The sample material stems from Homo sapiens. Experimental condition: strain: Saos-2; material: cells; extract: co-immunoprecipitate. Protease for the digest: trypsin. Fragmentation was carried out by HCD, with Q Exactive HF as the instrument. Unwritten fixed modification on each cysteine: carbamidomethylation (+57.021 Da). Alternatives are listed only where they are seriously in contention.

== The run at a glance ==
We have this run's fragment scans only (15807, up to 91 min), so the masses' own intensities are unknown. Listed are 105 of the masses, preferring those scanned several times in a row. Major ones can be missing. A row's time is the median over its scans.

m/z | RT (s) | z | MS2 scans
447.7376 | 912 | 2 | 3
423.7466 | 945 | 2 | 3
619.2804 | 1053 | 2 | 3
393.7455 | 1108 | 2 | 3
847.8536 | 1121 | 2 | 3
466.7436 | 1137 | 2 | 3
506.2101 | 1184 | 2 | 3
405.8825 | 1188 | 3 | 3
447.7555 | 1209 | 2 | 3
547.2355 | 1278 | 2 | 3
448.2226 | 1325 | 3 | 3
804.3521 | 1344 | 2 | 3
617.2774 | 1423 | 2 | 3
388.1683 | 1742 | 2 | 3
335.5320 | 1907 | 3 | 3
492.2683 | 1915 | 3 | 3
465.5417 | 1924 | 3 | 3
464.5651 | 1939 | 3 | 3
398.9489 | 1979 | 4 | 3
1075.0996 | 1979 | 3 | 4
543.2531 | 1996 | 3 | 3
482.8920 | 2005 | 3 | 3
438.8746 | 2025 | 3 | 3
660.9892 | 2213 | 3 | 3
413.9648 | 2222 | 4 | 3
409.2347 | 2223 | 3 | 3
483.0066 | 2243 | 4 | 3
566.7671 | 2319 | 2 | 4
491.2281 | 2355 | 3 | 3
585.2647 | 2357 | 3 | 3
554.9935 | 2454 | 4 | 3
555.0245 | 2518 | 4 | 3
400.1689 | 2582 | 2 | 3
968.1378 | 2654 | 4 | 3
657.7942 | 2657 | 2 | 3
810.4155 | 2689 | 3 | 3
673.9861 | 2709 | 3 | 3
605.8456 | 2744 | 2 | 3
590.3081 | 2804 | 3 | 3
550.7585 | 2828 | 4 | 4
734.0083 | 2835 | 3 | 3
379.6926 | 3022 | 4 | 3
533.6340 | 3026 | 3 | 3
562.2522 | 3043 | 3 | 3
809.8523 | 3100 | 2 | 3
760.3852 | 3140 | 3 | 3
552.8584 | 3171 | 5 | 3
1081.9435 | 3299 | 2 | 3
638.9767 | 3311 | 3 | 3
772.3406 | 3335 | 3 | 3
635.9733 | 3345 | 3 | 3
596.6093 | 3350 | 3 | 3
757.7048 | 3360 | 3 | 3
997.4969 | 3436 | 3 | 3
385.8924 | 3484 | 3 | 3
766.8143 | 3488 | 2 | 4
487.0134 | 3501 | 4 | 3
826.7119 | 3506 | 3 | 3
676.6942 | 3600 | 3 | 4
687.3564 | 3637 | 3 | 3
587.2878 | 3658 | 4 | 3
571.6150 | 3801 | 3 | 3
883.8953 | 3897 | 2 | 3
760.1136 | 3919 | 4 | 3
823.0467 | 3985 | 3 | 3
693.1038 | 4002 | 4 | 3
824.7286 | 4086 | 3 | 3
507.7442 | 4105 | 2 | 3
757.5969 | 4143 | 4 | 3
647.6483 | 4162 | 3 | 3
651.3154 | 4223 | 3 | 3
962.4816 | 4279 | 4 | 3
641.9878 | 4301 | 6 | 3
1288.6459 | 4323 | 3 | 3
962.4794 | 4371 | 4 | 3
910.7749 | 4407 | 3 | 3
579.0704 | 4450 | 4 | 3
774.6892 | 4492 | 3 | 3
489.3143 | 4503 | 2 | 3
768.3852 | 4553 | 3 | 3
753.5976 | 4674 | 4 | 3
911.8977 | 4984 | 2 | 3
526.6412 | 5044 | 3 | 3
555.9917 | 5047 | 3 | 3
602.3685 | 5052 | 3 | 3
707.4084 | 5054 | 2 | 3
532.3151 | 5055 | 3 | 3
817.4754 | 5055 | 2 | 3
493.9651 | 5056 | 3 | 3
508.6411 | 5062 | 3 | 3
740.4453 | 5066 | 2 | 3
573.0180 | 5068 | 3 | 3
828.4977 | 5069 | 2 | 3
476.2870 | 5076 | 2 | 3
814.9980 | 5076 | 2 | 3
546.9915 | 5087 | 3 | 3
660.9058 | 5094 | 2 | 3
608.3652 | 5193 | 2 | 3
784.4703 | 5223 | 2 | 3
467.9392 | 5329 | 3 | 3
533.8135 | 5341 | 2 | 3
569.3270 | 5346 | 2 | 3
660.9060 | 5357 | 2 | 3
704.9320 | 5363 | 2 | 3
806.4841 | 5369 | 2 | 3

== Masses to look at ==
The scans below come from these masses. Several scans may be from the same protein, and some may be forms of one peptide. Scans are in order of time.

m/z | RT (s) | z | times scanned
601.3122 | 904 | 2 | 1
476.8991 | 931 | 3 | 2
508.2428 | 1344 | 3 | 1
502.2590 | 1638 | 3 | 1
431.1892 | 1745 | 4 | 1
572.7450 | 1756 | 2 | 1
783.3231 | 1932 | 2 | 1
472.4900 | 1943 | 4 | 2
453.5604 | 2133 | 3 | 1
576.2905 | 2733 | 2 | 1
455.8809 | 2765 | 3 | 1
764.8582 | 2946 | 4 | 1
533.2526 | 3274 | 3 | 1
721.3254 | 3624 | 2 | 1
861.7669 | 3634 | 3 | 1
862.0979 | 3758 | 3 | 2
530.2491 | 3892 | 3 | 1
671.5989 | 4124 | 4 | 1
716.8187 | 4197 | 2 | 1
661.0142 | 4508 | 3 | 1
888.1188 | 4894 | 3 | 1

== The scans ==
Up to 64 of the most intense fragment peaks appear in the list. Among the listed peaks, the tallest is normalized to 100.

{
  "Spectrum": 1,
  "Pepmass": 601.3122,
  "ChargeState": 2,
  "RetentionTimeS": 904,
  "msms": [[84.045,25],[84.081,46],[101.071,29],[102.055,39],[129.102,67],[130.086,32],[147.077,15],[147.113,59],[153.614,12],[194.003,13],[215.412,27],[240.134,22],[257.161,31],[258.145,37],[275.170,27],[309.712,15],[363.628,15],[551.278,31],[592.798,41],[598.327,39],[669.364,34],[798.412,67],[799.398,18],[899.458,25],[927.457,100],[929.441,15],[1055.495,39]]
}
Peptide: RLQAEAEEQK (0.99)
Peak assignments: 147.11 = y1; 275.17 = y2; 598.33 = b5; 669.36 = b6; 798.41 = b7; 927.46 = b8; 1055.50 = b9; 129.10 = y1-H2O; 130.09 = y1-NH3; 257.16 = y2-H2O; 258.15 = y2-NH3; 899.46 = a8; 592.80 = precursor-NH3²⁺; 84.05 = imm. E-H2O; 84.08 = imm. K-NH3; 101.07 = imm. Q; 102.06 = imm. E

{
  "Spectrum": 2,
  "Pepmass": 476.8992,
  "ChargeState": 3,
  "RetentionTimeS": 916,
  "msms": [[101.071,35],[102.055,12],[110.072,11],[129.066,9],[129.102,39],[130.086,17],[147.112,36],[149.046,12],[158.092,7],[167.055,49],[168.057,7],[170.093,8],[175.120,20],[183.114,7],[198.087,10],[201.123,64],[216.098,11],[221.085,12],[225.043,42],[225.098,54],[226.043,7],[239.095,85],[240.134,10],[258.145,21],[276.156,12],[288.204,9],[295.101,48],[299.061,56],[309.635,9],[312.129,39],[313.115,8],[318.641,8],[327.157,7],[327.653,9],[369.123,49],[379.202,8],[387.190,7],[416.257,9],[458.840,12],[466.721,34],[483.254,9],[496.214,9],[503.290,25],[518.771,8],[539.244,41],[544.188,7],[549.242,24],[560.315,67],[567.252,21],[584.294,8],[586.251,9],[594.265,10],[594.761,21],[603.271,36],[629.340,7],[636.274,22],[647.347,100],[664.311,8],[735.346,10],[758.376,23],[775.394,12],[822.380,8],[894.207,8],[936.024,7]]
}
Peptide: SHSPSASQSGSQLR (0.99)
Peak assignments: 175.12 = y1; 288.20 = y2; 416.26 = y3; 503.29 = y4; 560.32 = y5; 647.35 = y6; 775.39 = y7; 225.10 = b2; 312.13 = b3; 496.21 = b5; 567.25 = b6; 158.09 = y1-NH3; 629.34 = y6-H2O; 758.38 = y7-NH3; 379.20 = y7-H2O²⁺; 549.24 = b6-H2O; 636.27 = b7-H2O; 318.64 = b7-H2O²⁺; 101.07 = imm. Q; 110.07 = imm. H

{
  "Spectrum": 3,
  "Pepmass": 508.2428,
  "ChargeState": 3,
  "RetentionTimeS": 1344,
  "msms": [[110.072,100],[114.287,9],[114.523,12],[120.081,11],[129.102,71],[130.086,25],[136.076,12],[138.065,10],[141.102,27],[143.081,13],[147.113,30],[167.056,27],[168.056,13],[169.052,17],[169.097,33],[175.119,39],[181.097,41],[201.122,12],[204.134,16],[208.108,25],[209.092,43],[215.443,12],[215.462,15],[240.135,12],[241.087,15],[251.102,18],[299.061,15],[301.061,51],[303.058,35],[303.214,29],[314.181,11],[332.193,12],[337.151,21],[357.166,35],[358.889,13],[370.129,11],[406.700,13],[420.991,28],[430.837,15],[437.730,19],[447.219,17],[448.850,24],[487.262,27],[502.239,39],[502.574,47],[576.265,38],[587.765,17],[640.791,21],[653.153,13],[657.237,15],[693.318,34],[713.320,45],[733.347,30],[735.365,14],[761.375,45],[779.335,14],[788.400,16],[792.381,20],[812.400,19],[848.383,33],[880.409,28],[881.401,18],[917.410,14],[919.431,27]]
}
Peptide: QPQEEVVHEDQGK (0.99)
Peak assignments: 147.11 = y1; 204.13 = y2; 332.19 = y3; 447.22 = y4; 576.27 = y5; 713.32 = y6; 357.17 = y6²⁺; 812.40 = y7; 406.70 = y7²⁺; 129.10 = y1-H2O; 130.09 = y1-NH3; 314.18 = y3-H2O; 640.79 = y11-NH3²⁺; 208.11 = b2-H2O; 209.09 = b2-NH3; 337.15 = b3-NH3; 693.32 = b6-H2O; 792.38 = b7-H2O; 502.24 = precursor-H2O³⁺; 502.57 = precursor-NH3³⁺; 110.07 = imm. H

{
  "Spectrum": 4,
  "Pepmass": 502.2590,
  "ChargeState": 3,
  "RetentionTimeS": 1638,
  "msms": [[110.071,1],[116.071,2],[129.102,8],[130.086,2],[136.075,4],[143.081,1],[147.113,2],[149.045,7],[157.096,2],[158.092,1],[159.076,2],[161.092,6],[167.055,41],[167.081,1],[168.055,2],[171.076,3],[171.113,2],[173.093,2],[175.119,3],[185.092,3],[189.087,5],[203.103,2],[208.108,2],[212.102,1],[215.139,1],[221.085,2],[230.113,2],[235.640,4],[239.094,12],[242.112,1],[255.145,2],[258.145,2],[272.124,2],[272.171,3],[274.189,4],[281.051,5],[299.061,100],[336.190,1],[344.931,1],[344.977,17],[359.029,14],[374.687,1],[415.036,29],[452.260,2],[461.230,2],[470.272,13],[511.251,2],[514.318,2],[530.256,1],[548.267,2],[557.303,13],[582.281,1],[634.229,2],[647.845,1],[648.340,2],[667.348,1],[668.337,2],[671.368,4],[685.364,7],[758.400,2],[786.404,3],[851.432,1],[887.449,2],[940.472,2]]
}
Peptide: TSTTGVATTQSPTPR (0.99)
Peak assignments: 175.12 = y1; 272.17 = y2; 470.27 = y4; 235.64 = y4²⁺; 557.30 = y5; 685.36 = y6; 786.40 = y7; 887.45 = y8; 189.09 = b2; 158.09 = y1-NH3; 255.15 = y2-NH3; 452.26 = y4-H2O; 667.35 = y6-H2O; 668.34 = y6-NH3; 171.08 = b2-H2O; 272.12 = b3-H2O; 161.09 = a2

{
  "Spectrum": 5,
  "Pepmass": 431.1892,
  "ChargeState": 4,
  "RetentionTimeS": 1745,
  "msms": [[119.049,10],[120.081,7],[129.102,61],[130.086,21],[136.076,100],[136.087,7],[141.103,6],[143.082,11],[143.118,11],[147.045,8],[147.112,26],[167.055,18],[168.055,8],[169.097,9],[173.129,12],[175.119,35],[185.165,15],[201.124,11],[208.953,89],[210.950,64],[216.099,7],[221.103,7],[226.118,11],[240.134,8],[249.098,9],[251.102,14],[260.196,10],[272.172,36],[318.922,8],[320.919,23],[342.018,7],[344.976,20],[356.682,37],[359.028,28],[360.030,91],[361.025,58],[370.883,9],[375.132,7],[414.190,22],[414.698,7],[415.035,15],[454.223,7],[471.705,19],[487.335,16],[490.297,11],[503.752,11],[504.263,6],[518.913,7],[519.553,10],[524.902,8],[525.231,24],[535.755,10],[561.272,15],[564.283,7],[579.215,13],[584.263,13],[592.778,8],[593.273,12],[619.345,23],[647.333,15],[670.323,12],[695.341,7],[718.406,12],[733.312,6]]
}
Peptide: MQDYNKDDMSYRR (0.99)
Peak assignments: 175.12 = y1; 356.68 = y5²⁺; 414.19 = y6²⁺; 471.71 = y7²⁺; 535.76 = y8²⁺; 592.78 = y9²⁺; 375.13 = b3; 564.28 = y4-NH3; 695.34 = y5-NH3; 584.26 = y9-NH3²⁺; 136.08 = imm. Y

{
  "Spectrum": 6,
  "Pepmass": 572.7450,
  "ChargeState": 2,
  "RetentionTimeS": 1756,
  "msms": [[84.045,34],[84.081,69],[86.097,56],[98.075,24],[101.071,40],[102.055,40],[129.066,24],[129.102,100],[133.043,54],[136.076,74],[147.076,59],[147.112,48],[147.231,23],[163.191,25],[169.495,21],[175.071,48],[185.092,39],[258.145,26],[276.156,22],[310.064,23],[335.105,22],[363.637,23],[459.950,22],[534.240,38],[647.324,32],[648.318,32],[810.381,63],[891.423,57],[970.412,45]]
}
Peptide: SSCYLEEEK (0.99)
Peak assignments: 147.11 = y1; 276.16 = y2; 534.24 = y4; 647.32 = y5; 810.38 = y6; 970.41 = y7; 175.07 = b2; 335.11 = b3; 129.10 = y1-H2O; 258.15 = y2-H2O; 147.08 = a2; 84.05 = imm. E-H2O; 84.08 = imm. K-NH3; 86.10 = imm. L/I; 102.06 = imm. E; 133.04 = imm. C(cam); 136.08 = imm. Y

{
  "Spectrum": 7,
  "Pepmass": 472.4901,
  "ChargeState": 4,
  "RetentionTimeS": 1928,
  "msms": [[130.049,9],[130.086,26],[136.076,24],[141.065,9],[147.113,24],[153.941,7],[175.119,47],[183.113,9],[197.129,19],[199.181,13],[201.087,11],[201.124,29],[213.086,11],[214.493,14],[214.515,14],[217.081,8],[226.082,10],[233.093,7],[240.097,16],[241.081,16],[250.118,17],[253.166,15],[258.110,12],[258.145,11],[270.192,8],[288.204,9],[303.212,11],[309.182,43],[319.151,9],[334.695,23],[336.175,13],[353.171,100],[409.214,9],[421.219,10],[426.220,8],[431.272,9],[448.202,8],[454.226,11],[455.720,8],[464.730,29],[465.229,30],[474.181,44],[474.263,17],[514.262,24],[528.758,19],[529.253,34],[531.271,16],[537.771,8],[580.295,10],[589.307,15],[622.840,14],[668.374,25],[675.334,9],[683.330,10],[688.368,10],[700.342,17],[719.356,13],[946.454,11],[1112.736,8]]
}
Peptide: KWEQQLQEEQEQKR (0.99)
Peak assignments: 175.12 = y1; 303.21 = y2; 431.27 = y3; 688.37 = y5; 409.21 = y6²⁺; 946.45 = y7; 537.77 = y8²⁺; 700.34 = b5; 336.18 = y5-NH3²⁺; 464.73 = y7-H2O²⁺; 528.76 = y8-H2O²⁺; 529.25 = y8-NH3²⁺; 426.22 = b3-H2O; 514.26 = QEQK internal; 465.23 = y7-H2O²⁺ 13C

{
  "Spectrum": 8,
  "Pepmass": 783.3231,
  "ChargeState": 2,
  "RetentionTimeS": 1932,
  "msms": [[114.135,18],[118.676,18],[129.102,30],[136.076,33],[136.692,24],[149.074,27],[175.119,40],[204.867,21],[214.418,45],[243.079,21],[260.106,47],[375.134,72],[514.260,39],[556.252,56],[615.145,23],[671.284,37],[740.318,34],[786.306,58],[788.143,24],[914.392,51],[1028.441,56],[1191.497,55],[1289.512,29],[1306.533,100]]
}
Peptide: MQDYNKDDMSYR (0.99)
Peak assignments: 175.12 = y1; 556.25 = y4; 671.28 = y5; 786.31 = y6; 914.39 = y7; 1028.44 = y8; 1191.50 = y9; 1306.53 = y10; 260.11 = b2; 375.13 = b3; 1289.51 = y10-NH3; 243.08 = b2-NH3; 136.08 = imm. Y

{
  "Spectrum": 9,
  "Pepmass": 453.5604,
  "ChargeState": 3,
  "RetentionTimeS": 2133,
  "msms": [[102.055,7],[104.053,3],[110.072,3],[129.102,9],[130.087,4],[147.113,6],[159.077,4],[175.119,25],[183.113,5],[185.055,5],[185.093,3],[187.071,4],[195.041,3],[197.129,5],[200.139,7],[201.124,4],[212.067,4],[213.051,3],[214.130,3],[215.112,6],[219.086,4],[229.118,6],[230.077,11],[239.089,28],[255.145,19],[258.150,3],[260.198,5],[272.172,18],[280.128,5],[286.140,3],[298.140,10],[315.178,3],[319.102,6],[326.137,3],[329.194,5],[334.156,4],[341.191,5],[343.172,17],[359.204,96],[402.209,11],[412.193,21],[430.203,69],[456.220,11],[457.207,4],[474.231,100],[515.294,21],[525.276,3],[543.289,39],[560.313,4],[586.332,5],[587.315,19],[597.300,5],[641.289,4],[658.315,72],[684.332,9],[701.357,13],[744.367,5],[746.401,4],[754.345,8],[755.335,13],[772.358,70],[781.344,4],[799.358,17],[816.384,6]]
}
Peptide: RGESLDNLDSPR (0.99)
Peak assignments: 175.12 = y1; 272.17 = y2; 359.20 = y3; 474.23 = y4; 587.32 = y5; 701.36 = y6; 816.38 = y7; 214.13 = b2; 343.17 = b3; 430.20 = b4; 543.29 = b5; 658.32 = b6; 772.36 = b7; 255.15 = y2-NH3; 341.19 = y3-H2O; 456.22 = y4-H2O; 457.21 = y4-NH3; 684.33 = y6-NH3; 799.36 = y7-NH3; 412.19 = b4-H2O; 525.28 = b5-H2O; 641.29 = b6-NH3; 754.35 = b7-H2O; 755.34 = b7-NH3; 315.18 = a3; 402.21 = a4; 515.29 = a5; 744.37 = a7; 159.08 = GE-CO internal; 183.11 = SL-H2O internal; 185.09 = SP internal; 187.07 = GE internal; 201.12 = SL internal; 229.12 = LD internal; 230.08 = DN internal; 102.06 = imm. E

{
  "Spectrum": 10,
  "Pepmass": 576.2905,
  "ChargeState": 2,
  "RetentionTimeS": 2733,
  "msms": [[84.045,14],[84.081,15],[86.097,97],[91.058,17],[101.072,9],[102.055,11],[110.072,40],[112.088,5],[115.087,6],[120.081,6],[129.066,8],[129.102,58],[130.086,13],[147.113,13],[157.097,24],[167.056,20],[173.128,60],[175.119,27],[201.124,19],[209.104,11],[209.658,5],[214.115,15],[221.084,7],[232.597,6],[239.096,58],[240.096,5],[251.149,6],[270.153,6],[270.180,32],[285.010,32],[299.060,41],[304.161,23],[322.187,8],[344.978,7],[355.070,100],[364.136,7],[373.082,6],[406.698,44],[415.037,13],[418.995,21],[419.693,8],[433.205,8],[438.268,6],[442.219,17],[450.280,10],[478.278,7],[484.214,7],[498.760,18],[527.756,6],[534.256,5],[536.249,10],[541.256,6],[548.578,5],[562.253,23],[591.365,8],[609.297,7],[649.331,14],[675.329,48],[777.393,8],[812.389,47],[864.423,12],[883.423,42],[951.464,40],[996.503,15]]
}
Peptide: SLSSQIETMR (0.99)
Peak assignments: 175.12 = y1; 536.25 = y4; 649.33 = y5; 777.39 = y6; 864.42 = y7; 951.46 = y8; 201.12 = b2; 173.13 = a2; 84.05 = imm. E-H2O; 86.10 = imm. L/I; 101.07 = imm. Q; 102.06 = imm. E; 112.09 = imm. R-NH3

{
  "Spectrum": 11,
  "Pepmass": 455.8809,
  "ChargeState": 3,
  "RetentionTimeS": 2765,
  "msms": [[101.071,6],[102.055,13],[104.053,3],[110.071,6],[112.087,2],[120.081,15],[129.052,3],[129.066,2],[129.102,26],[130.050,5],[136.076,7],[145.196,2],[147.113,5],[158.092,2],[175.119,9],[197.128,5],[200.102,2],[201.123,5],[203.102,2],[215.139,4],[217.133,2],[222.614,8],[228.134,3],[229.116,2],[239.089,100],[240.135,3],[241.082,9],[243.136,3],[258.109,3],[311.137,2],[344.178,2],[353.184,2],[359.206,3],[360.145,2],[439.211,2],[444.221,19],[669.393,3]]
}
Peptide: TEEASSGFLPGDR (0.90)
Peak assignments: 175.12 = y1; 444.22 = y4; 222.61 = y4²⁺; 360.15 = b3; 158.09 = y1-NH3; 344.18 = y6-NH3²⁺; 203.10 = a2; 102.06 = imm. E; 112.09 = imm. R-NH3; 120.08 = imm. F

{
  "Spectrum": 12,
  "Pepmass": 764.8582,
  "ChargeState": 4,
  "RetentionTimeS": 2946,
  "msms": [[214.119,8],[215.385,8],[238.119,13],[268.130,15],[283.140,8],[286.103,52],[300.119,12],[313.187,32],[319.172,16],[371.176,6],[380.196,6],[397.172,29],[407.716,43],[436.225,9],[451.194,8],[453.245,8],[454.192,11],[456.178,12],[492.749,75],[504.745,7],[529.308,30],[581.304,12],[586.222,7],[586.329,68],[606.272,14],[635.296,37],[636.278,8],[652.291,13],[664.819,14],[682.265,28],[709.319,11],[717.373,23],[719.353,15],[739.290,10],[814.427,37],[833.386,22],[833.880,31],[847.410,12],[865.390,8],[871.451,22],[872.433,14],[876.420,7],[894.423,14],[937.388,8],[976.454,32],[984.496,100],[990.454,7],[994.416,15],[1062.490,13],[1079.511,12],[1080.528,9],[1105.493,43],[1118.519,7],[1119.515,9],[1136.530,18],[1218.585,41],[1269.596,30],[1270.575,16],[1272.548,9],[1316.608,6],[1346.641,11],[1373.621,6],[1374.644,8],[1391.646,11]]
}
Peptide: GPQGLQGQQGGAGPTGPP[Oxidation]GEP[Oxidation]GDP[Oxidation]GPMGPIGSR (0.35)
Peak assignments: 319.17 = y3; 529.31 = y5; 586.33 = y6; 717.37 = y7; 814.43 = y8; 407.72 = y8²⁺; 871.45 = y9; 436.23 = y9²⁺; 984.50 = y10; 492.75 = y10²⁺; 1269.60 = y13; 635.30 = y13²⁺; 833.39 = y17²⁺; 283.14 = b3; 453.25 = b5; 581.30 = b6; 1079.51 = b12; 1136.53 = b13; 1391.65 = b16; 876.42 = b9-H2O; 1062.49 = b12-NH3; 1118.52 = b13-H2O; 1119.52 = b13-NH3; 1374.64 = b16-NH3; 268.13 = GPP[Oxidation] internal; 286.10 = P[Oxidation]GD internal; 300.12 = P[Oxidation]GE internal; 397.17 = PP[Oxidation]GE internal

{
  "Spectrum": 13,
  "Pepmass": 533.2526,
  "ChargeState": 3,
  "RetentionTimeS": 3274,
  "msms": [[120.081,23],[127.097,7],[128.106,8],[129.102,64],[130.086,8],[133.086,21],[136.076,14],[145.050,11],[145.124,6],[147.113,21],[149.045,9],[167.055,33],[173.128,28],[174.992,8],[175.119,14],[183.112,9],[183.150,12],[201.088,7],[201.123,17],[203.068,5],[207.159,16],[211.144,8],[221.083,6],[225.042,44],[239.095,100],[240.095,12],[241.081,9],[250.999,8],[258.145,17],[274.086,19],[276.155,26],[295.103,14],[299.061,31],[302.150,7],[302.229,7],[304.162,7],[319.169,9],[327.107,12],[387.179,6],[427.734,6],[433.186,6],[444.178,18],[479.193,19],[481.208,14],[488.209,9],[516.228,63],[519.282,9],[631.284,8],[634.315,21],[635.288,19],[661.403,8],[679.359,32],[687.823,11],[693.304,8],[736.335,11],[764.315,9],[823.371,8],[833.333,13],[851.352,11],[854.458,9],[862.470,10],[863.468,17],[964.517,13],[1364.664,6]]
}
Peptide: REDSFESLDSLGSR (0.90)
Peak assignments: 175.12 = y1; 319.17 = y3; 519.28 = y5; 634.32 = y6; 488.21 = b4; 635.29 = b5; 764.32 = b6; 851.35 = b7; 302.15 = y3-NH3; 833.33 = b7-H2O; 631.28 = b11-H2O²⁺; 120.08 = imm. F

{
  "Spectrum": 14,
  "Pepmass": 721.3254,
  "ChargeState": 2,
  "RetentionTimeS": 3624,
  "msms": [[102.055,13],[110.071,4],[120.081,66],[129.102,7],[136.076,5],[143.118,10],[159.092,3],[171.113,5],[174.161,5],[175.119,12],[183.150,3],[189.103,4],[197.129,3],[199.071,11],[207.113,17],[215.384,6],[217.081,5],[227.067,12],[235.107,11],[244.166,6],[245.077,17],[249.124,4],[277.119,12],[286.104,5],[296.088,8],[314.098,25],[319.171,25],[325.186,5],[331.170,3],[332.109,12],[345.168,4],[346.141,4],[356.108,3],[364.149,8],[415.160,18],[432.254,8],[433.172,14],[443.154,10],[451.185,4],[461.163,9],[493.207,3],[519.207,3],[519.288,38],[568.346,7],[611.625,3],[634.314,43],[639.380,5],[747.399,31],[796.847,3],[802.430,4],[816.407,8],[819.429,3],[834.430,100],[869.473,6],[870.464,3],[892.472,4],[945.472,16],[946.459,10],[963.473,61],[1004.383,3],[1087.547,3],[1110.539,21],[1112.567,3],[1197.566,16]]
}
Relative to scan 13, the neutral mass is about 156.10 Da lighter. Recurring here: that scan's y1, y3, y5 and y6. Moved by the same mass: scan 13's b4 to 332.11 (b3 here).
Peptide: EDSFESLDSLGSR (0.99)
Peak assignments: 175.12 = y1; 319.17 = y3; 432.25 = y4; 519.29 = y5; 634.31 = y6; 747.40 = y7; 834.43 = y8; 963.47 = y9; 1110.54 = y10; 1197.57 = y11; 245.08 = b2; 332.11 = b3; 945.47 = y9-H2O; 227.07 = b2-H2O; 314.10 = b3-H2O; 461.16 = b4-H2O; 102.06 = a1; 217.08 = a2; 143.12 = LG-CO internal; 171.11 = LG internal; 207.11 = SF-CO internal; 235.11 = SF internal; 249.12 = FE-CO internal; 277.12 = FE internal; 346.14 = SFE-H2O internal; 364.15 = SFE internal; 451.19 = SFES internal; 120.08 = imm. F

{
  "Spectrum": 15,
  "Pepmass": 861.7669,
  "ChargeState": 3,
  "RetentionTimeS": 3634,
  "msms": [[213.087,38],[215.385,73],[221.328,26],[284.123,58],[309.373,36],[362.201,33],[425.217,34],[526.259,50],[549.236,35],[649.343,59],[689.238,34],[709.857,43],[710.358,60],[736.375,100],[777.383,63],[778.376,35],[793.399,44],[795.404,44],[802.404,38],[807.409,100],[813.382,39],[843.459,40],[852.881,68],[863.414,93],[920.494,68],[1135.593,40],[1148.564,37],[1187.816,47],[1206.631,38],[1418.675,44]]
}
Peptide: TPNNVVSTPAPSPDASQLASSLSSQK (0.90)
Peak assignments: 362.20 = y3; 649.34 = y6; 736.38 = y7; 807.41 = y8; 920.49 = y9; 1135.59 = y11; 1206.63 = y12; 1418.68 = y14; 709.86 = y14²⁺; 526.26 = b5; 793.40 = y16-NH3²⁺; 795.40 = b8-H2O; 1148.56 = b12-NH3; 213.09 = PD internal; 284.12 = PDA internal; 710.36 = y14²⁺ 13C

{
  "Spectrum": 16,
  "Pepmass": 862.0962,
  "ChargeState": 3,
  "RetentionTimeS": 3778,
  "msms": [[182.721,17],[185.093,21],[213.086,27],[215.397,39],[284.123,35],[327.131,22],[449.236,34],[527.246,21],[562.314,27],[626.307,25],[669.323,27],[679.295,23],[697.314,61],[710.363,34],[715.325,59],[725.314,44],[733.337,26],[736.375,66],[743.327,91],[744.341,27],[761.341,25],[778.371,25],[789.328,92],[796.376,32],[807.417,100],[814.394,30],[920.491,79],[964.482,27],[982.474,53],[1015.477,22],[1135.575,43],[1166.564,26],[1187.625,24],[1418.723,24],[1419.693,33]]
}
Peptide: TPN[Deamidated]NVVSTPAPSPDASQLASSLSSQK (0.50); or TPNN[Deamidated]VVSTPAPSPDASQLASSLSSQK (0.40)
The doubt is over which residue is modified.
Peak assignments (first sequence): 449.24 = y4; 562.31 = y5; 736.38 = y7; 807.42 = y8; 920.49 = y9; 1135.58 = y11; 1418.72 = y14; 527.25 = b5; 626.31 = b6; 814.39 = b8; 982.47 = b10; 1166.56 = b12; 796.38 = b8-H2O; 964.48 = b10-H2O; 213.09 = PN[Deamidated] internal; 284.12 = PDA internal

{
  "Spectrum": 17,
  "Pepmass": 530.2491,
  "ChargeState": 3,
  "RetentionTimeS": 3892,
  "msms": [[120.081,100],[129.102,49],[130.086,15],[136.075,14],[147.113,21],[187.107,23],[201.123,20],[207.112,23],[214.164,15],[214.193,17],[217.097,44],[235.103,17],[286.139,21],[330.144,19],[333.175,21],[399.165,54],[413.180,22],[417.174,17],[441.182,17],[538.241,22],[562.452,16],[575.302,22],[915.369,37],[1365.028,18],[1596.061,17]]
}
Peptide: RMYSFDDVLEEGK (0.90)
Peak assignments: 147.11 = y1; 333.18 = y3; 575.30 = y5; 538.24 = b4; 915.37 = b7; 129.10 = y1-H2O; 130.09 = y1-NH3; 187.11 = y2-NH3; 120.08 = imm. F; 136.08 = imm. Y

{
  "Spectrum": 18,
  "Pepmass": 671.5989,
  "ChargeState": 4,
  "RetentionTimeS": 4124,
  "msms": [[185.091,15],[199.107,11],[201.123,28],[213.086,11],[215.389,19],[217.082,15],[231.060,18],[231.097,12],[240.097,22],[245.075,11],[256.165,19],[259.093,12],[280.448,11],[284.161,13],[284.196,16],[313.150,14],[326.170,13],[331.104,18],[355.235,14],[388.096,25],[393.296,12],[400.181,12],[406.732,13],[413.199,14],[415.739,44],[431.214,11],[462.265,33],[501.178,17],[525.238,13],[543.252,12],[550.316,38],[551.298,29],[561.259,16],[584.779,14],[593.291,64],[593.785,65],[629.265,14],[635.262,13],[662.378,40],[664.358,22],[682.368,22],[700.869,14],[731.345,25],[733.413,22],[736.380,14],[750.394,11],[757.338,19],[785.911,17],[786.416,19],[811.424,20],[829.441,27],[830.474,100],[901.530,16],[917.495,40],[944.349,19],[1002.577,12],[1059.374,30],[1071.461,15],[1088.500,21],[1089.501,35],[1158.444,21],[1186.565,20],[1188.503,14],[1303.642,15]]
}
Peptide: VTTEIQLPSQSPVEEQSPASLSSLR (0.90)
Peak assignments: 462.27 = y4; 662.38 = y6; 733.41 = y7; 830.47 = y8; 415.74 = y8²⁺; 917.50 = y9; 1303.64 = y12; 750.39 = y14²⁺; 201.12 = b2; 431.21 = b4; 406.73 = y8-H2O²⁺; 284.16 = b3-H2O; 413.20 = b4-H2O; 313.15 = PSQ internal; 326.17 = PVE internal; 355.24 = IQL internal; 400.18 = PSQS internal

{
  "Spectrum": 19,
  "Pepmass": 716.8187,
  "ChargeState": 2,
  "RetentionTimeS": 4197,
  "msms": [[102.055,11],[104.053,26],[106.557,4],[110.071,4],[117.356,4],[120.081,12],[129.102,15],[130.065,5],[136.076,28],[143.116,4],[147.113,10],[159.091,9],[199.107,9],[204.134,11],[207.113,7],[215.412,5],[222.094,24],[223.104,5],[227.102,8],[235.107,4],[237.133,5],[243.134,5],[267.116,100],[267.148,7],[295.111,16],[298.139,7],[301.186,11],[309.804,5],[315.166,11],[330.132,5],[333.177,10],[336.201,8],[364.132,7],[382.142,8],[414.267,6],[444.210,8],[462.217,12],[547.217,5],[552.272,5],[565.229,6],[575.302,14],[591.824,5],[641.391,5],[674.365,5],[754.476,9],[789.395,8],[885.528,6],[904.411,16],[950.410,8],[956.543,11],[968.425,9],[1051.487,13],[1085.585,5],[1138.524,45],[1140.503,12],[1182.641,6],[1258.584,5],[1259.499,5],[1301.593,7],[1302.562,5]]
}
Compared with scan 17, the neutral mass is about 156.10 Da lighter. Recurring here: that scan's y1, y3 and y5. Moved by the same mass: scan 17's b4 to 382.14 (b3 here).
Peptide: MYSFDDVLEEGK (0.99)
Peak assignments: 147.11 = y1; 204.13 = y2; 333.18 = y3; 462.22 = y4; 575.30 = y5; 674.37 = y6; 789.40 = y7; 904.41 = y8; 1051.49 = y9; 1138.52 = y10; 1301.59 = y11; 295.11 = b2; 382.14 = b3; 129.10 = y1-H2O; 315.17 = y3-H2O; 444.21 = y4-H2O; 364.13 = b3-H2O; 267.12 = a2; 207.11 = SF-CO internal; 235.11 = SF internal; 243.13 = LE internal; 330.13 = DDV internal; 102.06 = imm. E; 104.05 = imm. M; 120.08 = imm. F; 136.08 = imm. Y

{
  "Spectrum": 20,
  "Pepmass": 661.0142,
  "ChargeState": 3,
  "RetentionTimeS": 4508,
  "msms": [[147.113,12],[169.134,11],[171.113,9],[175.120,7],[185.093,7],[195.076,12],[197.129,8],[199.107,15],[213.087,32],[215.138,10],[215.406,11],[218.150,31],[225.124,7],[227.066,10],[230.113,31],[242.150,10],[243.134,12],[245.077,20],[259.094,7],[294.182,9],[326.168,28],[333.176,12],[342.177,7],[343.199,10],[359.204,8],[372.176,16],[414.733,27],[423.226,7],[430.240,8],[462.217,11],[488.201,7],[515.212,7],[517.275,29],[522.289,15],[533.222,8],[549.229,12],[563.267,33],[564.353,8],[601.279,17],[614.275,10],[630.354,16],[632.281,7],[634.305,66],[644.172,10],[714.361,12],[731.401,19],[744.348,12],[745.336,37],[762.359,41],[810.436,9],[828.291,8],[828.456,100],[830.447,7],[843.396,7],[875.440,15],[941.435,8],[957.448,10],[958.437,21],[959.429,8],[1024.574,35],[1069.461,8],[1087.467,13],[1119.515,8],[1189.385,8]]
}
Peptide: GSSDSVVPDLPVPTISAPSR (0.99)
Peak assignments: 175.12 = y1; 359.20 = y3; 430.24 = y4; 517.28 = y5; 630.35 = y6; 731.40 = y7; 828.46 = y8; 414.73 = y8²⁺; 1024.57 = y10; 533.22 = b6; 632.28 = b7; 957.45 = b10; 342.18 = y3-NH3; 810.44 = y8-H2O; 515.21 = b6-H2O; 614.28 = b7-H2O; 294.18 = PVP internal; 326.17 = PDL internal; 522.29 = PDLPV internal

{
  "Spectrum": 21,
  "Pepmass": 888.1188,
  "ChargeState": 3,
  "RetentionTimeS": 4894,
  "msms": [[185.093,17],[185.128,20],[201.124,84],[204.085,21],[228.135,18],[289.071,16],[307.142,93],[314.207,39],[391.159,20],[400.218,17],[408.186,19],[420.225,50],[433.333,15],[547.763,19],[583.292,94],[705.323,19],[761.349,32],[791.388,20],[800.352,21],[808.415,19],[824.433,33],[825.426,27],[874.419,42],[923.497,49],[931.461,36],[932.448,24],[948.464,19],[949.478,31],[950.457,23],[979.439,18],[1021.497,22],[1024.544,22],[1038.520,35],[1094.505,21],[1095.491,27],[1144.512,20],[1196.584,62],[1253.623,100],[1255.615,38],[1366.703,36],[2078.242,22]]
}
Peptide: SLIFDQSGTYLALGGTDVQIYICK (0.99)
Peak assignments: 307.14 = y2; 420.23 = y3; 583.29 = y4; 824.43 = y6; 923.50 = y7; 1038.52 = y8; 1196.58 = y10; 1253.62 = y11; 1366.70 = y12; 201.12 = b2; 314.21 = b3; 791.39 = b7; 949.48 = b9; 1021.50 = y8-NH3; 931.46 = b9-H2O; 932.45 = b9-NH3; 1094.51 = b10-H2O; 1095.49 = b10-NH3; 185.13 = LA internal; 228.14 = VQ internal; 391.16 = FDQ internal

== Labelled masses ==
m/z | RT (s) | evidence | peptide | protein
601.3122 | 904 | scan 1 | RLQAEAEEQK | LMO7
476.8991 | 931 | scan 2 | SHSPSASQSGSQLR | LMO7
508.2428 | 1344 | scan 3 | QPQEEVVHEDQGK | LMO7
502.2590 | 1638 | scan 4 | TSTTGVATTQSPTPR | LMO7
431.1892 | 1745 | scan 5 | MQDYNKDDMSYRR | LMO7
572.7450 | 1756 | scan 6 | SSCYLEEEK | LMO7
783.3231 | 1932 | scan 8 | MQDYNKDDMSYR | LMO7
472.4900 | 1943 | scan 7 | KWEQQLQEEQEQKR | LMO7
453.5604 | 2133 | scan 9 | RGESLDNLDSPR | LMO7
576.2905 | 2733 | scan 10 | SLSSQIETMR | COL5A2
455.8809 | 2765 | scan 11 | TEEASSGFLPGDR | LMO7
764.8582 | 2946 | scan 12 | GPQGLQGQQGGAGPTGPP[Oxidation]GEP[Oxidation]GDP[Oxidation]GPMGPIGSR (only a guess) | COL5A2, if the peptide is right
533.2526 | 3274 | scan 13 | REDSFESLDSLGSR | LMO7
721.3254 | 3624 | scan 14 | EDSFESLDSLGSR | LMO7
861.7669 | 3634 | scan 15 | TPNNVVSTPAPSPDASQLASSLSSQK | LMO7
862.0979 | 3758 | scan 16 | TPN[Deamidated]NVVSTPAPSPDASQLASSLSSQK (site uncertain) | LMO7
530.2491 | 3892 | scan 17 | RMYSFDDVLEEGK | LMO7
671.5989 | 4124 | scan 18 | VTTEIQLPSQSPVEEQSPASLSSLR | LMO7
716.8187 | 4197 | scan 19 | MYSFDDVLEEGK | LMO7
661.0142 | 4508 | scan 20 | GSSDSVVPDLPVPTISAPSR | LMO7
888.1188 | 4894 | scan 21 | SLIFDQSGTYLALGGTDVQIYICK | PRPF19

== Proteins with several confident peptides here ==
- Scans 1, 2, 3, 4, 5, 6, 7, 8, 9, 11, 13, 14, 15, 16, 17, 18, 19 and 20: 17 peptides of LIM domain only protein 7 (LMO7, Q8WWI1). These scans cover residues 243-256, 286-298, 379-387, 802-814, 857-881, 949-974, 1203-1222, 1324-1336, 1349-1371, 1406-1418, 1507-1518 and 1576-1604 of its 1683 residues.